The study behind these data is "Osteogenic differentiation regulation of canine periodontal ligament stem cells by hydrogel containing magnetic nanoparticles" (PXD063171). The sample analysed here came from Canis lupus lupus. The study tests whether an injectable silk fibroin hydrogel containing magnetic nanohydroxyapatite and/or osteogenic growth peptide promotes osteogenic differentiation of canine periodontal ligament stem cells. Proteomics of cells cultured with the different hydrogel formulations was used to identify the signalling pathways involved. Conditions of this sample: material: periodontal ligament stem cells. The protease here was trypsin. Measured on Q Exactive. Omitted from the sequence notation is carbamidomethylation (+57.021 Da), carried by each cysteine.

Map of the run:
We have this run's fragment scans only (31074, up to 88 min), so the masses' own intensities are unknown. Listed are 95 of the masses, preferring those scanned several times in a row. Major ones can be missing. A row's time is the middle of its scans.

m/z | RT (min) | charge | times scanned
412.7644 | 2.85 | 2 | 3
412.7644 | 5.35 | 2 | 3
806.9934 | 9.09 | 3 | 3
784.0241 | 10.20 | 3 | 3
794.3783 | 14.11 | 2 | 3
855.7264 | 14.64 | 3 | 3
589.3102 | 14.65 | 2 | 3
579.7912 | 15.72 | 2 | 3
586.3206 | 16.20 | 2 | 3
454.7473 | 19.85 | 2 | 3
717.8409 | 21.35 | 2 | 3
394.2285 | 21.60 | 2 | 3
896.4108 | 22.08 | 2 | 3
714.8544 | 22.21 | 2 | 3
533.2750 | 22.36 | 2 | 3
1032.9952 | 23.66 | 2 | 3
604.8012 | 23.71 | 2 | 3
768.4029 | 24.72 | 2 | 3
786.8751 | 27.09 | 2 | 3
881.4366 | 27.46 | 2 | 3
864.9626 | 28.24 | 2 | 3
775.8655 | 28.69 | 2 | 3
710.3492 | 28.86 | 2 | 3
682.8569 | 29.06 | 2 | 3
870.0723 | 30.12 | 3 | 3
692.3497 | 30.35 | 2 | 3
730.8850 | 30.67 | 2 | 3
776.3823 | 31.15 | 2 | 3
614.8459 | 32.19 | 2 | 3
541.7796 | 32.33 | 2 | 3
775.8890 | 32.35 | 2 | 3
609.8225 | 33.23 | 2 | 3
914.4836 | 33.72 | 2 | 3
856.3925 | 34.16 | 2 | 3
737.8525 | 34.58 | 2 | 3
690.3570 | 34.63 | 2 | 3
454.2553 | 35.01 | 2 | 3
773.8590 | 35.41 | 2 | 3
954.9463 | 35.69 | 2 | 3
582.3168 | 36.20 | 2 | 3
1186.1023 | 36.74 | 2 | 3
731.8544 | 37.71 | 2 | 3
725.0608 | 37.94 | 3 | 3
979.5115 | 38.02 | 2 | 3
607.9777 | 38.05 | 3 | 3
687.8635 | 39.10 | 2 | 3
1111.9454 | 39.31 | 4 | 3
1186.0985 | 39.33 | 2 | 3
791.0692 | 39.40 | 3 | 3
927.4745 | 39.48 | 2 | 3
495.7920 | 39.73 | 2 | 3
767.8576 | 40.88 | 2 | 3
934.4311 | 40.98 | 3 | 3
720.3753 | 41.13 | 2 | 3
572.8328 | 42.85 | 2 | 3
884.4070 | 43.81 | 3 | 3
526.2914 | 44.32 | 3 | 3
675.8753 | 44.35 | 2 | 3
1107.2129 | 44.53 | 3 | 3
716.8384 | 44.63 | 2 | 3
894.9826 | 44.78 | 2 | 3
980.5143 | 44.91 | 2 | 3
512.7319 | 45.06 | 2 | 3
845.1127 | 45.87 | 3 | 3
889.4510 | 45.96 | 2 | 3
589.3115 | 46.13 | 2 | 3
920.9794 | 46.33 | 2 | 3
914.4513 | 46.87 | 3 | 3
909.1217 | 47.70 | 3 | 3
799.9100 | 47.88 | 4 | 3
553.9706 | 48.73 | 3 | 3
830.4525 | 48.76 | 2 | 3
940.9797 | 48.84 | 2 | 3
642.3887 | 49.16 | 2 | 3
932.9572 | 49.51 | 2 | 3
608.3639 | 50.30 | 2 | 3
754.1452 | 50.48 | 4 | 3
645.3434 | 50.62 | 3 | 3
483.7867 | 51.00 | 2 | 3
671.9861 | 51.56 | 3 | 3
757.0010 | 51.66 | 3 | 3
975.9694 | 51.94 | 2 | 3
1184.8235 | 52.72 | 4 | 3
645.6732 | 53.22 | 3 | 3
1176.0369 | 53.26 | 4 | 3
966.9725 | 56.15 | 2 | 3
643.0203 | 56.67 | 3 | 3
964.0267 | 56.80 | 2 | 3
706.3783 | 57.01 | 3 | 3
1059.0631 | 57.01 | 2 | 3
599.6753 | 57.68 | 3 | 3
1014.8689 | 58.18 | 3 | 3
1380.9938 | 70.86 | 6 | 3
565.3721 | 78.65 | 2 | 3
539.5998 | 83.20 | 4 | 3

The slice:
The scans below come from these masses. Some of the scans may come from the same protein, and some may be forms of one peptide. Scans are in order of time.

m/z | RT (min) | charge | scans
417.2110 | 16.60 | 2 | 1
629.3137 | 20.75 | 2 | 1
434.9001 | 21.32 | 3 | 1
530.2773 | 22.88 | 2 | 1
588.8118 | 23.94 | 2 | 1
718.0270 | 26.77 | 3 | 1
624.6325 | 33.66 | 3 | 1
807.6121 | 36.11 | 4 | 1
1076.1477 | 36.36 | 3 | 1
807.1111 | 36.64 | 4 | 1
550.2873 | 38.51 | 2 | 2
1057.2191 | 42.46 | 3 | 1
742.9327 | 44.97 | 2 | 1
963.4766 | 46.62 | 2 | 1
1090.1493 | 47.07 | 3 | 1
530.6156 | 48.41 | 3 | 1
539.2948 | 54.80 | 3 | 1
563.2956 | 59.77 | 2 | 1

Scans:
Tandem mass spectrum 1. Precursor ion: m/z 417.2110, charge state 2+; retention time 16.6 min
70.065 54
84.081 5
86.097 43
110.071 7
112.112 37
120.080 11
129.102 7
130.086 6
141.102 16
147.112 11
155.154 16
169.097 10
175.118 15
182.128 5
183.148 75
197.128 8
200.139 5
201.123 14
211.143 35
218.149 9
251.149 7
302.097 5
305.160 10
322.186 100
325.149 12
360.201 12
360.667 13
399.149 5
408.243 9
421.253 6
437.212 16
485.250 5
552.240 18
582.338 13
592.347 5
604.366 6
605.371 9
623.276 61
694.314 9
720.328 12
Interpretation: LPEGDFR
Confidence in the match: near certain, 98%
Competing matches: n/a
Source protein: RNA-binding protein 12B (RBM12B, A0A8P0SE52)
Labelled peaks:
70.065,immonium P
86.097,immonium L/I
120.080,immonium F
175.118,y1
183.148,a2
211.143,b2
302.097,int EGD
305.160,y2-NH3
322.186,y2
360.667,y6^2
399.149,int PEGD
437.212,y3
623.276,y5
720.328,y6

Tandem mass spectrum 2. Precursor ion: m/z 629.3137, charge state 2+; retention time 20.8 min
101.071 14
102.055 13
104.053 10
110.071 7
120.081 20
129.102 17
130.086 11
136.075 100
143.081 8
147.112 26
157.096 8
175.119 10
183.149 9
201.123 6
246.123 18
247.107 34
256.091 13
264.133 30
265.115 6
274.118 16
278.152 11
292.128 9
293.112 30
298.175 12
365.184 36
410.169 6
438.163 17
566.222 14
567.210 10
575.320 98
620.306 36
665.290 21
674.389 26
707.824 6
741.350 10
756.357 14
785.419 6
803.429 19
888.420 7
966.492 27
Interpretation: QYYEVPISMK
Confidence in the match: near certain, 99%
Competing matches: n/a
Source protein: Coiled-coil domain-containing protein 80 (CCDC80, A0A8P0SFM7)
Labelled peaks:
101.071,a1
102.055,immonium E
104.053,immonium M
129.102,y1-H2O
130.086,y1-NH3
136.075,immonium Y
147.112,y1
201.123,int IS
264.133,a2
265.115,int YE-CO
274.118,b2-H2O
278.152,y2
292.128,b2
293.112,int YE
298.175,int PIS
365.184,y3
438.163,b3-NH3
566.222,b4-H2O
567.210,b4-NH3
575.320,y5
620.306,precursor-H2O^2
665.290,b5-H2O
674.389,y6
785.419,y7-H2O
803.429,y7
966.492,y8

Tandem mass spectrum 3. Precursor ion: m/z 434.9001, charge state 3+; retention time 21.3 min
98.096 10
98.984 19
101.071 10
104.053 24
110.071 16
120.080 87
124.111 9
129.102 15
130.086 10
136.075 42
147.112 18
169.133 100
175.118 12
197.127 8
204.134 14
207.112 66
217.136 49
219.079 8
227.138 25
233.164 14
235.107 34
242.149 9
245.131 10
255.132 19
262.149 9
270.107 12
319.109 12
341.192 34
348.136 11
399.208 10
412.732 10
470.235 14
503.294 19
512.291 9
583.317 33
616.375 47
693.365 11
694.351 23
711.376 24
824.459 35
Interpretation: LMSFLQLEHGK
Confidence in the match: near certain, 99%
Competing matches: n/a
Source protein: Coiled-coil domain-containing protein 80 (CCDC80, A0A8P0SFM7)
Labelled peaks:
101.071,immonium Q
104.053,immonium M
110.071,immonium H
120.080,immonium F
129.102,y1-H2O
130.086,y1-NH3
147.112,y1
204.134,y2
207.112,int SF-CO
217.136,a2
219.079,int MS
235.107,int SF
242.149,int LQ
245.131,b2
341.192,y3
412.732,y7^2
470.235,y4
583.317,y5
693.365,y6-H2O
694.351,y6-NH3
711.376,y6
824.459,y7

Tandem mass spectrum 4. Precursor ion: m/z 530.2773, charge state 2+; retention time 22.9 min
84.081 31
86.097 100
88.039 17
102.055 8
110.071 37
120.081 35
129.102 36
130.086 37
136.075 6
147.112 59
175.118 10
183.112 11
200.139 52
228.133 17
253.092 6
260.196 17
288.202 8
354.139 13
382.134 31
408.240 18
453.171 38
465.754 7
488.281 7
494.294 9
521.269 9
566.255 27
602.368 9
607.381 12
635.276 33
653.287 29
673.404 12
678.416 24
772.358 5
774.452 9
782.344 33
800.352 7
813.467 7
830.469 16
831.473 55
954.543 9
Interpretation: (ac)-SDHALSFLK
Confidence in the match: near certain, 99%
Competing matches: n/a
Source protein: ADP/ATP translocase (SLC25A4, A0A8C0NE13)
Labelled peaks:
84.081,immonium K-NH3
86.097,immonium L/I
88.039,immonium D
102.055,a1
110.071,immonium H
120.081,immonium F
129.102,y1-H2O
130.086,y1-NH3
147.112,y1
253.092,int DH
260.196,y2
354.139,a3
382.134,b3
408.240,y7^2
453.171,b4
465.754,y8^2
494.294,y4
521.269,precursor-H2O^2
566.255,b5
607.381,y5
635.276,b6-H2O
653.287,b6
678.416,y6
772.358,a7
782.344,b7-H2O
800.352,b7

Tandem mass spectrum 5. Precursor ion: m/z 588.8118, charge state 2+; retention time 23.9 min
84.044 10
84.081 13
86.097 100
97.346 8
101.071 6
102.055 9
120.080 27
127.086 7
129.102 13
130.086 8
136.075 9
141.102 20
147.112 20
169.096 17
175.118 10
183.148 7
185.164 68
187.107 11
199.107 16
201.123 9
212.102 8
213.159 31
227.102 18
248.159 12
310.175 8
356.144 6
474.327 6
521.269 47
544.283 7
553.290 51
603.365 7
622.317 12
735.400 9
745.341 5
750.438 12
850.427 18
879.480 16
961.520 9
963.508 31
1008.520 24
Interpretation: APEEFELLTK
Confidence in the match: near certain, 99%
Competing matches: n/a
Source protein: Trimethyllysine dioxygenase, mitochondrial (TMLHE, A0A8C0TFY1)
Labelled peaks:
84.044,immonium E-H2O
84.081,immonium K-NH3
86.097,immonium L/I
102.055,immonium E
120.080,immonium F
129.102,y1-H2O
130.086,y1-NH3
141.102,a2
147.112,y1
169.096,b2
199.107,int PE-CO
227.102,int PE
248.159,y2
356.144,int PEE
474.327,y4
544.283,y9-H2O^2
553.290,y9^2
603.365,y5
745.341,int PEEFEL
750.438,y6
879.480,y7
1008.520,y8
Likely co-fragmented peptide: VILDLTPNYK [z=2] - b2 213.159, y2 310.175, y4 521.269, y5 622.317, y6 735.400, y7 850.427, y8 963.508

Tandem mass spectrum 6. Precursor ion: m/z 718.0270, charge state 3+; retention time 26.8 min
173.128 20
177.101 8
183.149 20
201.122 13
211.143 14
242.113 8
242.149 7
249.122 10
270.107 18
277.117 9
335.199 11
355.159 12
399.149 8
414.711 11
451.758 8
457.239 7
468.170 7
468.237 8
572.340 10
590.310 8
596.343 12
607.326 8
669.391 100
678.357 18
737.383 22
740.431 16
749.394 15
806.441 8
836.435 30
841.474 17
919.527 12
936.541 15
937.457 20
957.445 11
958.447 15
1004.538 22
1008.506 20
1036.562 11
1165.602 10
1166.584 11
Interpretation: TVQTAAANAASSAATSAAQNAFK
Confidence in the match: very likely, 90%
Competing matches: n/a
Source protein: Secretory carrier-associated membrane protein (SCAMP1, A0A8C0PNV9)
Labelled peaks:
173.128,a2
201.122,b2
607.326,y5
678.357,y6
749.394,y7
836.435,y8
937.457,y9
1008.506,y10
1166.584,y12
Likely co-fragmented peptide: QLVKPEQLPIYTAPPLQSK [z=3] - b2 242.149, y5 572.340, y6 669.391, y7 740.431, y8 841.474, y9 1004.538

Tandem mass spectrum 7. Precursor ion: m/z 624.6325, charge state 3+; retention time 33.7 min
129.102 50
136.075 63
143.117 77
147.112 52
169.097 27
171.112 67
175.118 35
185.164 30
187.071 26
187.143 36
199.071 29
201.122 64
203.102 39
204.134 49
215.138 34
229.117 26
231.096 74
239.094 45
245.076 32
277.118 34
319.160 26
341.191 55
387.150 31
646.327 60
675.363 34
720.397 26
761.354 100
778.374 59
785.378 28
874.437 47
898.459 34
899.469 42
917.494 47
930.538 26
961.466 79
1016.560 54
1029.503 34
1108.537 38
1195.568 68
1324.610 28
Interpretation: VATEFESFSLDSAFHGK
Confidence in the match: near certain, 99%
Competing matches: n/a
Source protein: Caspase-3 (CASP3, Q8MKI5)
Labelled peaks:
129.102,y1-H2O
143.117,a2
147.112,y1
171.112,b2
204.134,y2
341.191,y3
646.327,y6
761.354,y7
874.437,y8
961.466,y9
1108.537,y10
1195.568,y11
1324.610,y12

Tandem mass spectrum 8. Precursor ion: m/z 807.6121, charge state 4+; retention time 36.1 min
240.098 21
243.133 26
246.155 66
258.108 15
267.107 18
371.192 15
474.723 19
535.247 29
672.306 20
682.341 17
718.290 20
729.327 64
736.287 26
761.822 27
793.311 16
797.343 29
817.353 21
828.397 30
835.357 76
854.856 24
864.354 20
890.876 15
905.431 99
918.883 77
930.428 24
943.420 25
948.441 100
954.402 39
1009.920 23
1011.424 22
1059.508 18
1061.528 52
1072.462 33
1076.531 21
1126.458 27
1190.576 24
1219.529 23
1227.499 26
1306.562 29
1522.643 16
Interpretation: EHPGGEEVLLEQAGADASESFEDVGHSSDAR selected as M+2
Confidence in the match: near certain, 98%
Competing matches: n/a
Source protein: Cytochrome b5 (CYB5B, A0A8C0TAB5)
Labelled peaks:
240.098,int EQ-H2O
243.133,int LE
246.155,y2
258.108,int EQ
267.107,b2
371.192,int LEQ
474.723,b9^2
535.247,y5
672.306,y6
729.327,y7
736.287,b7
761.822,y14^2
797.343,y15^2
817.353,b8-H2O
828.397,y8
835.357,b8
854.856,y16^2
918.883,y18^2
930.428,b9-H2O
943.420,y9
948.441,b9
954.402,y19^2
1009.920,y20-NH3^2
1061.528,b10
1072.462,y10
1190.576,b11
1219.529,y11
1306.562,y12
1522.643,y14

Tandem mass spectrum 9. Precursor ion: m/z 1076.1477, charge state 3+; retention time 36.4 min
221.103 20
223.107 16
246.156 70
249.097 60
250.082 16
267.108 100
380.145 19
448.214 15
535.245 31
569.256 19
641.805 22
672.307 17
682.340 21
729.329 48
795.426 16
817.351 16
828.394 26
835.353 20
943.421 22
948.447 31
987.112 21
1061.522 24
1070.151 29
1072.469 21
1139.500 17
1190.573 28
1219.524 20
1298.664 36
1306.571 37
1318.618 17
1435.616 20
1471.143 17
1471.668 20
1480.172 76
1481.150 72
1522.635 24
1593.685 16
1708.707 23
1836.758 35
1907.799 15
Interpretation: EHPGGEEVLLEQAGADASESFEDVGHSSDAR selected as M+1
Confidence in the match: near certain, 99%
Competing matches: n/a
Source protein: Cytochrome b5 (CYB5B, A0A8C0TAB5)
Labelled peaks:
246.156,y2
249.097,b2-H2O
267.108,b2
448.214,y4
535.245,y5
569.256,int PGGEEV
672.307,y6
729.329,y7
817.351,b8-H2O
828.394,y8
835.353,b8
943.421,y9
948.447,b9
987.112,y29^3
1061.522,b10
1070.151,precursor-NH3^3
1072.469,y10
1139.500,y22^2
1190.573,b11
1219.524,y11
1306.571,y12
1318.618,b12
1435.616,y13
1471.143,y29-H2O^2
1471.668,y29-NH3^2
1480.172,y29^2
1522.635,y14
1593.685,y15
1708.707,y16
1836.758,y18
1907.799,y19

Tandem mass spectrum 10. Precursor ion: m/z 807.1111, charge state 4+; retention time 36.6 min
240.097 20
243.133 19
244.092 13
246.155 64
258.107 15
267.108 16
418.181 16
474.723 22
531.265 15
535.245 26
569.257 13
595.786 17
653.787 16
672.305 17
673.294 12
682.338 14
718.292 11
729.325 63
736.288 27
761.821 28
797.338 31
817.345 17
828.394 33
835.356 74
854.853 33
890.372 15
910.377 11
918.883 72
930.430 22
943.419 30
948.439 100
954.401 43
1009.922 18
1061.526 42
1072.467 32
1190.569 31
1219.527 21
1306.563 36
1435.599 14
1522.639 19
Interpretation: EHPGGEEVLLEQAGADASESFEDVGHSSDAR
Confidence in the match: near certain, 99%
Competing matches: n/a
Source protein: Cytochrome b5 (CYB5B, A0A8C0TAB5)
Labelled peaks:
240.097,int EQ-H2O
243.133,int LE
244.092,int GGE
246.155,y2
258.107,int EQ
267.108,b2
418.181,b8^2
474.723,b9^2
531.265,b10^2
535.245,y5
569.257,int PGGEEV
595.786,b11^2
653.787,y12^2
672.305,y6
729.325,y7
736.288,b7
761.821,y14^2
797.338,y15^2
817.345,b8-H2O
828.394,y8
835.356,b8
854.853,y16^2
890.372,y17^2
910.377,y18-NH3^2
918.883,y18^2
930.430,b9-H2O
943.419,y9
948.439,b9
954.401,y19^2
1009.922,y20-NH3^2
1061.526,b10
1072.467,y10
1190.569,b11
1219.527,y11
1306.563,y12
1435.599,y13
1522.639,y14

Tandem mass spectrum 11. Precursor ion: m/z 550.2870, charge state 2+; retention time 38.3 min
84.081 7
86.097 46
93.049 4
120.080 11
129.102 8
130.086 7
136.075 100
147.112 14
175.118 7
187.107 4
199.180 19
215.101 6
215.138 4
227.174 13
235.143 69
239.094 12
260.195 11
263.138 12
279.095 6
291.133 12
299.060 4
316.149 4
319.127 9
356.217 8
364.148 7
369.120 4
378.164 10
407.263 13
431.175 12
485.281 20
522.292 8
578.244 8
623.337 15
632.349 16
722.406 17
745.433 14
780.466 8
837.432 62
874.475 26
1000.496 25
Interpretation: VYDVTDFLK
Confidence in the match: near certain, 99%
Competing matches: n/a
Source protein: Cytochrome b5 (CYB5B, A0A8C0TAB5)
Labelled peaks:
84.081,immonium K-NH3
86.097,immonium L/I
120.080,immonium F
129.102,y1-H2O
130.086,y1-NH3
136.075,immonium Y
147.112,y1
187.107,int DV-CO
215.101,int DV
235.143,a2
260.195,y2
263.138,b2
279.095,int YD
316.149,int DVT
364.148,int TDF
378.164,b3
407.263,y3
431.175,int DVTD
522.292,y4
623.337,y5
722.406,y6
837.432,y7
1000.496,y8

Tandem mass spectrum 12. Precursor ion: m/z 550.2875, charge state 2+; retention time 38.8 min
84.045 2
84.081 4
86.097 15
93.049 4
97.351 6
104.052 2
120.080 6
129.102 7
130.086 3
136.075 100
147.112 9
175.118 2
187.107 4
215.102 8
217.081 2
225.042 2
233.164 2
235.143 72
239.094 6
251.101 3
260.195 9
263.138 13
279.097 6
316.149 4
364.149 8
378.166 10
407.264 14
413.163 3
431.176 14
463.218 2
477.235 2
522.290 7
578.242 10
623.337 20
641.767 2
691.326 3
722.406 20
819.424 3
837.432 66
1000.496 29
The same precursor as scan 11. Recurring here: scan 11's y1, y2, y3, y4, y5, y6, y7 and y8.
Interpretation: VYDVTDFLK
Confidence in the match: near certain, 99%
Competing matches: n/a
Source protein: Cytochrome b5 (CYB5B, A0A8C0TAB5)
Labelled peaks:
84.081,immonium K-NH3
86.097,immonium L/I
120.080,immonium F
129.102,y1-H2O
130.086,y1-NH3
136.075,immonium Y
147.112,y1
187.107,int DV-CO
215.102,int DV
217.081,int TD
235.143,a2
251.101,int YD-CO
260.195,y2
263.138,b2
279.097,int YD
316.149,int DVT
364.149,int TDF
378.166,b3
407.264,y3
431.176,int DVTD
463.218,int VTDF
477.235,b4
522.290,y4
623.337,y5
722.406,y6
819.424,y7-H2O
837.432,y7
1000.496,y8

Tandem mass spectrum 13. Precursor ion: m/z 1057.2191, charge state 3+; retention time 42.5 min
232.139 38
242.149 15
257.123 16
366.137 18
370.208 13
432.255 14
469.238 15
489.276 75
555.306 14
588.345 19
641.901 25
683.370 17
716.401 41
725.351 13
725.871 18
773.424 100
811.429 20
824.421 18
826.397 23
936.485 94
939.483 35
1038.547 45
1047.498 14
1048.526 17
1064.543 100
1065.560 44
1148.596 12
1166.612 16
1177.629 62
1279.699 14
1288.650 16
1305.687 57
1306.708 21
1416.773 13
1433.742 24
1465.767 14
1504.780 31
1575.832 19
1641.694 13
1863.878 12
Interpretation: ITPTAAQQQVQLDAQAAQQLQYGGAVGTVGR selected as M+1
Confidence in the match: near certain, 98%
Competing matches: n/a
Source protein: Toll-interacting protein (TOLLIP, A0A8C0PDU3)
Labelled peaks:
232.139,y2
242.149,int QL
257.123,int QQ
370.208,int QQL
432.255,y4
469.238,int PTAAQ
489.276,y5
555.306,b6
588.345,y6
683.370,b7
716.401,y8
773.424,y9
811.429,b8
936.485,y10
939.483,b9
1038.547,b10
1064.543,y11
1148.596,b11-H2O
1166.612,b11
1177.629,y12
1279.699,b12
1288.650,y13-NH3
1305.687,y13
1433.742,y14
1465.767,b14
1504.780,y15

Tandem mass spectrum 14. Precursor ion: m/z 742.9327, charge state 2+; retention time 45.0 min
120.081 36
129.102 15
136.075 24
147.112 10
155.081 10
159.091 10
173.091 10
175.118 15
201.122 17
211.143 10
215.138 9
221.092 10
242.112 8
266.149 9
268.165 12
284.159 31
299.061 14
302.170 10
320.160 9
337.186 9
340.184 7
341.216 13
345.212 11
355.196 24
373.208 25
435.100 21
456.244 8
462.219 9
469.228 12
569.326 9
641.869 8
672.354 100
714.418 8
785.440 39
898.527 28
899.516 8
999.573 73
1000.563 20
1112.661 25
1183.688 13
Interpretation: LSTAITLLPLEEGK
Confidence in the match: near certain, 99%
Competing matches: n/a
Source protein: Pleckstrin homology-like domain family B member 1 (PHLDB1, A0A8C0PQ47)
Labelled peaks:
129.102,y1-H2O
147.112,y1
155.081,int TA-H2O
173.091,int TA
201.122,b2
211.143,int LP
215.138,int IT
284.159,b3-H2O
302.170,b3
340.184,int PLE
345.212,a4
355.196,b4-H2O
373.208,b4
462.219,y4
469.228,int PLEE
569.326,b6-H2O
672.354,y6
785.440,y7
898.527,y8
999.573,y9
1112.661,y10
1183.688,y11

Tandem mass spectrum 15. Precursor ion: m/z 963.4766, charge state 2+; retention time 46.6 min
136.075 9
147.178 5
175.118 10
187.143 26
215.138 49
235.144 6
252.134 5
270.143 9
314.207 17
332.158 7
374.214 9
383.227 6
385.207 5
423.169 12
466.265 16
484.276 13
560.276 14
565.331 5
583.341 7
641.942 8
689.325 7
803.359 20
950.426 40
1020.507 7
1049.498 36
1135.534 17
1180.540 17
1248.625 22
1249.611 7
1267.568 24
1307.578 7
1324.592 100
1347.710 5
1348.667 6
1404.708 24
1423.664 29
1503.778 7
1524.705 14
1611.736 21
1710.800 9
Interpretation: TLVSTVGSMVFNEGEAQR selected as M+1
Confidence in the match: very likely, 90%
Competing matches: n/a
Source protein: Ribosome-binding protein 1 (RRBP1, Q28298)
Labelled peaks:
175.118,y1
187.143,a2
215.138,b2
314.207,b3
374.214,y3
383.227,b4-H2O
484.276,b5-H2O
560.276,y5
583.341,b6-H2O
689.325,y6
803.359,y7
950.426,y8
1049.498,y9
1180.540,y10
1267.568,y11
1324.592,y12
1423.664,y13
1524.705,y14
1611.736,y15
1710.800,y16

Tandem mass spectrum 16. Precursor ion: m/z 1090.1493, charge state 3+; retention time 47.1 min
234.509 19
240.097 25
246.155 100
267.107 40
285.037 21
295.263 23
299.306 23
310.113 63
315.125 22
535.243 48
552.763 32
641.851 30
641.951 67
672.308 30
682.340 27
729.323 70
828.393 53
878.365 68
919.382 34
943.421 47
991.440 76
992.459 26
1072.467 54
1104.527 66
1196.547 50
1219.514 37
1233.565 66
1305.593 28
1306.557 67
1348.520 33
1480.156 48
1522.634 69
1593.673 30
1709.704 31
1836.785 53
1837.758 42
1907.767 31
Relative to scan 10, this peptide measures about 43.01 Da heavier. The peaks in common include scan 10's y6, y7, y8, y9, y10, y11, y12 and y14. Moved by the same mass, divided by the ion's charge: scan 10's b2 to 310.113, b8 to 878.365, b9 to 991.440, b10 to 1104.527, b10^2 to 552.763.
Interpretation: (carb)-EHPGGEEVLLEQAGADASESFEDVGHSSDAR
Confidence in the match: likely, 70%
Competing matches: n/a
Source protein: Cytochrome b5 (CYB5B, A0A8C0TAB5), if the peptide is right
Labelled peaks:
246.155,y2
310.113,b2
535.243,y5
552.763,b10^2
672.308,y6
729.323,y7
828.393,y8
878.365,b8
943.421,y9
991.440,b9
1072.467,y10
1104.527,b10
1219.514,y11
1233.565,b11
1306.557,y12
1480.156,y29^2
1522.634,y14
1593.673,y15
1836.785,y18
1907.767,y19

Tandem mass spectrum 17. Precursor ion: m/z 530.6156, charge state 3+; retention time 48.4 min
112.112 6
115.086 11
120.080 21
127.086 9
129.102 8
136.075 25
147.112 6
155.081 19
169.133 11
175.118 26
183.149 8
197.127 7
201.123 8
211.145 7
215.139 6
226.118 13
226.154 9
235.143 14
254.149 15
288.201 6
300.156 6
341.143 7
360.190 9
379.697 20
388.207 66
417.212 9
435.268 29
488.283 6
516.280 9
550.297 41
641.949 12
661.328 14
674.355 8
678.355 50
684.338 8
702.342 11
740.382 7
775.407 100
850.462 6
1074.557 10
Interpretation: GPVYVGELPQDFLR
Confidence in the match: near certain, 99%
Competing matches: n/a
Source protein: Toll-interacting protein (TOLLIP, A0A8C0PDU3)
Labelled peaks:
120.080,immonium F
127.086,a2
136.075,immonium Y
155.081,b2
169.133,int PV-CO
175.118,y1
183.149,int LP-CO
197.127,int PV
211.145,int LP
226.118,int PQ
226.154,a3
254.149,b3
288.201,y2
300.156,int GEL
341.143,int PQD
360.190,int PVY
379.697,y6-NH3^2
388.207,y6^2
417.212,b4
435.268,y3
488.283,a5
516.280,b5
550.297,y4
661.328,y5-NH3
678.355,y5
684.338,b7-H2O
702.342,b7
775.407,y6
1074.557,y9

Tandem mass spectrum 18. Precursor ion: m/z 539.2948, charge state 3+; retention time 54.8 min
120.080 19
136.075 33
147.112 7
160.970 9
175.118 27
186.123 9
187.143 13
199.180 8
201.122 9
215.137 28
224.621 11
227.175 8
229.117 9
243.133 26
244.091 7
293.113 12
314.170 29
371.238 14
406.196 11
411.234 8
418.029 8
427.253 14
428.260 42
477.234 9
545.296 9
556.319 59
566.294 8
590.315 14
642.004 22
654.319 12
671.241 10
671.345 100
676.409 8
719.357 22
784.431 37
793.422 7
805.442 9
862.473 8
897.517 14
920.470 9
Interpretation: LEALYELIDQGPVR
Confidence in the match: near certain, 99%
Competing matches: n/a
Source protein: Coiled-coil domain-containing protein 80 (CCDC80, A0A8P0SFM7)
Labelled peaks:
136.075,immonium Y
175.118,y1
186.123,y3^2
199.180,int LI-CO
201.122,int ID-CO
215.137,a2
227.175,int LI
229.117,int ID
243.133,b2
244.091,int DQ
293.113,int YE
314.170,b3
371.238,y3
406.196,int LYE
411.234,y4-NH3
427.253,b4
428.260,y4
477.234,int EALY
556.319,y5
590.315,b5
654.319,y6-NH3
671.345,y6
719.357,b6
784.431,y7
897.517,y8

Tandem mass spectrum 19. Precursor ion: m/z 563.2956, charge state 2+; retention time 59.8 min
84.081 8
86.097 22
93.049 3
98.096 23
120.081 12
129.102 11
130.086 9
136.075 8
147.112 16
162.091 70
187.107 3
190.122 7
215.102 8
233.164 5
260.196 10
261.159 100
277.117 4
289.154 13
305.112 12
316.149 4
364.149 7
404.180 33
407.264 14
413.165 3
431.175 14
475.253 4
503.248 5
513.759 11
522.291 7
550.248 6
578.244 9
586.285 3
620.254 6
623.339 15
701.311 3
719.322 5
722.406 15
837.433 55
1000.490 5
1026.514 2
Compared with scan 12, this peptide measures about 26.02 Da heavier. Shared peaks include scan 12's y1, y2, y3, y4, y5, y6, y7 and y8. Moved by the same mass: scan 12's b2 to 289.154, b3 to 404.180, b4 to 503.248.
Interpretation: (+26)-VYDVTDFLK
Confidence in the match: likely, 75%
Competing matches: n/a
Source protein: Cytochrome b5 (CYB5B, A0A8C0TAB5), if the peptide is right
Labelled peaks:
84.081,immonium K-NH3
86.097,immonium L/I
98.096,a1
120.081,immonium F
129.102,y1-H2O
130.086,y1-NH3
136.075,immonium Y
147.112,y1
187.107,int DV-CO
215.102,int DV
260.196,y2
261.159,a2
289.154,b2
316.149,int DVT
364.149,int TDF
404.180,b3
407.264,y3
431.175,int DVTD
475.253,a4
503.248,b4
522.291,y4
586.285,b5-H2O
623.339,y5
701.311,b6-H2O
719.322,b6
722.406,y6
837.433,y7
1000.490,y8

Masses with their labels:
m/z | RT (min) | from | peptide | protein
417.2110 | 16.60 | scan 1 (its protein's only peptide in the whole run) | LPEGDFR | RBM12B (rests on one peptide)
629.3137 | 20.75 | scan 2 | QYYEVPISMK | CCDC80
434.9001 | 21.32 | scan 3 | LMSFLQLEHGK | CCDC80
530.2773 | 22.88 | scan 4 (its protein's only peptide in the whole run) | (ac)-SDHALSFLK | SLC25A4 (rests on one peptide)
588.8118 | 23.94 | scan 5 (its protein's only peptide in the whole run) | APEEFELLTK | TMLHE (rests on one peptide)
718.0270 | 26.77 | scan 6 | TVQTAAANAASSAATSAAQNAFK | SCAMP1
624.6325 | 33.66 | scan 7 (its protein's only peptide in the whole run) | VATEFESFSLDSAFHGK | CASP3 (rests on one peptide)
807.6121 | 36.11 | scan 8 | EHPGGEEVLLEQAGADASESFEDVGHSSDAR selected as M+2 | CYB5B
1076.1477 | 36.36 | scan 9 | EHPGGEEVLLEQAGADASESFEDVGHSSDAR selected as M+1 | CYB5B
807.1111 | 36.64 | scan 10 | EHPGGEEVLLEQAGADASESFEDVGHSSDAR | CYB5B
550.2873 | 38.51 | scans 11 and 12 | VYDVTDFLK | CYB5B
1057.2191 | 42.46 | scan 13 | ITPTAAQQQVQLDAQAAQQLQYGGAVGTVGR selected as M+1 | TOLLIP
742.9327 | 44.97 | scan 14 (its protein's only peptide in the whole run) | LSTAITLLPLEEGK | PHLDB1 (rests on one peptide)
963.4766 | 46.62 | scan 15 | TLVSTVGSMVFNEGEAQR selected as M+1 | RRBP1
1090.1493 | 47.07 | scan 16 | (carb)-EHPGGEEVLLEQAGADASESFEDVGHSSDAR (uncertain) | CYB5B, if the peptide is right
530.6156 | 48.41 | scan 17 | GPVYVGELPQDFLR | TOLLIP
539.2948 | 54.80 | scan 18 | LEALYELIDQGPVR | CCDC80
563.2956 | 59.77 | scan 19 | (+26)-VYDVTDFLK (uncertain) | CYB5B, if the peptide is right

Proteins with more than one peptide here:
- Scans 2, 3 and 18: 3 peptides of Coiled-coil domain-containing protein 80 (CCDC80, A0A8P0SFM7). These scans cover residues 254-264, 286-299 and 737-746 of its 962 residues.
- Scans 8, 9, 10, 11 and 12: 2 peptides of Cytochrome b5 (CYB5B, A0A8C0TAB5). These scans cover residues 215-254 of its 399 residues. Scans 16 and 19 may belong here too.
- Scans 13 and 17: 2 peptides of Toll-interacting protein (TOLLIP, A0A8C0PDU3). These scans cover residues 10-54 of its 281 residues.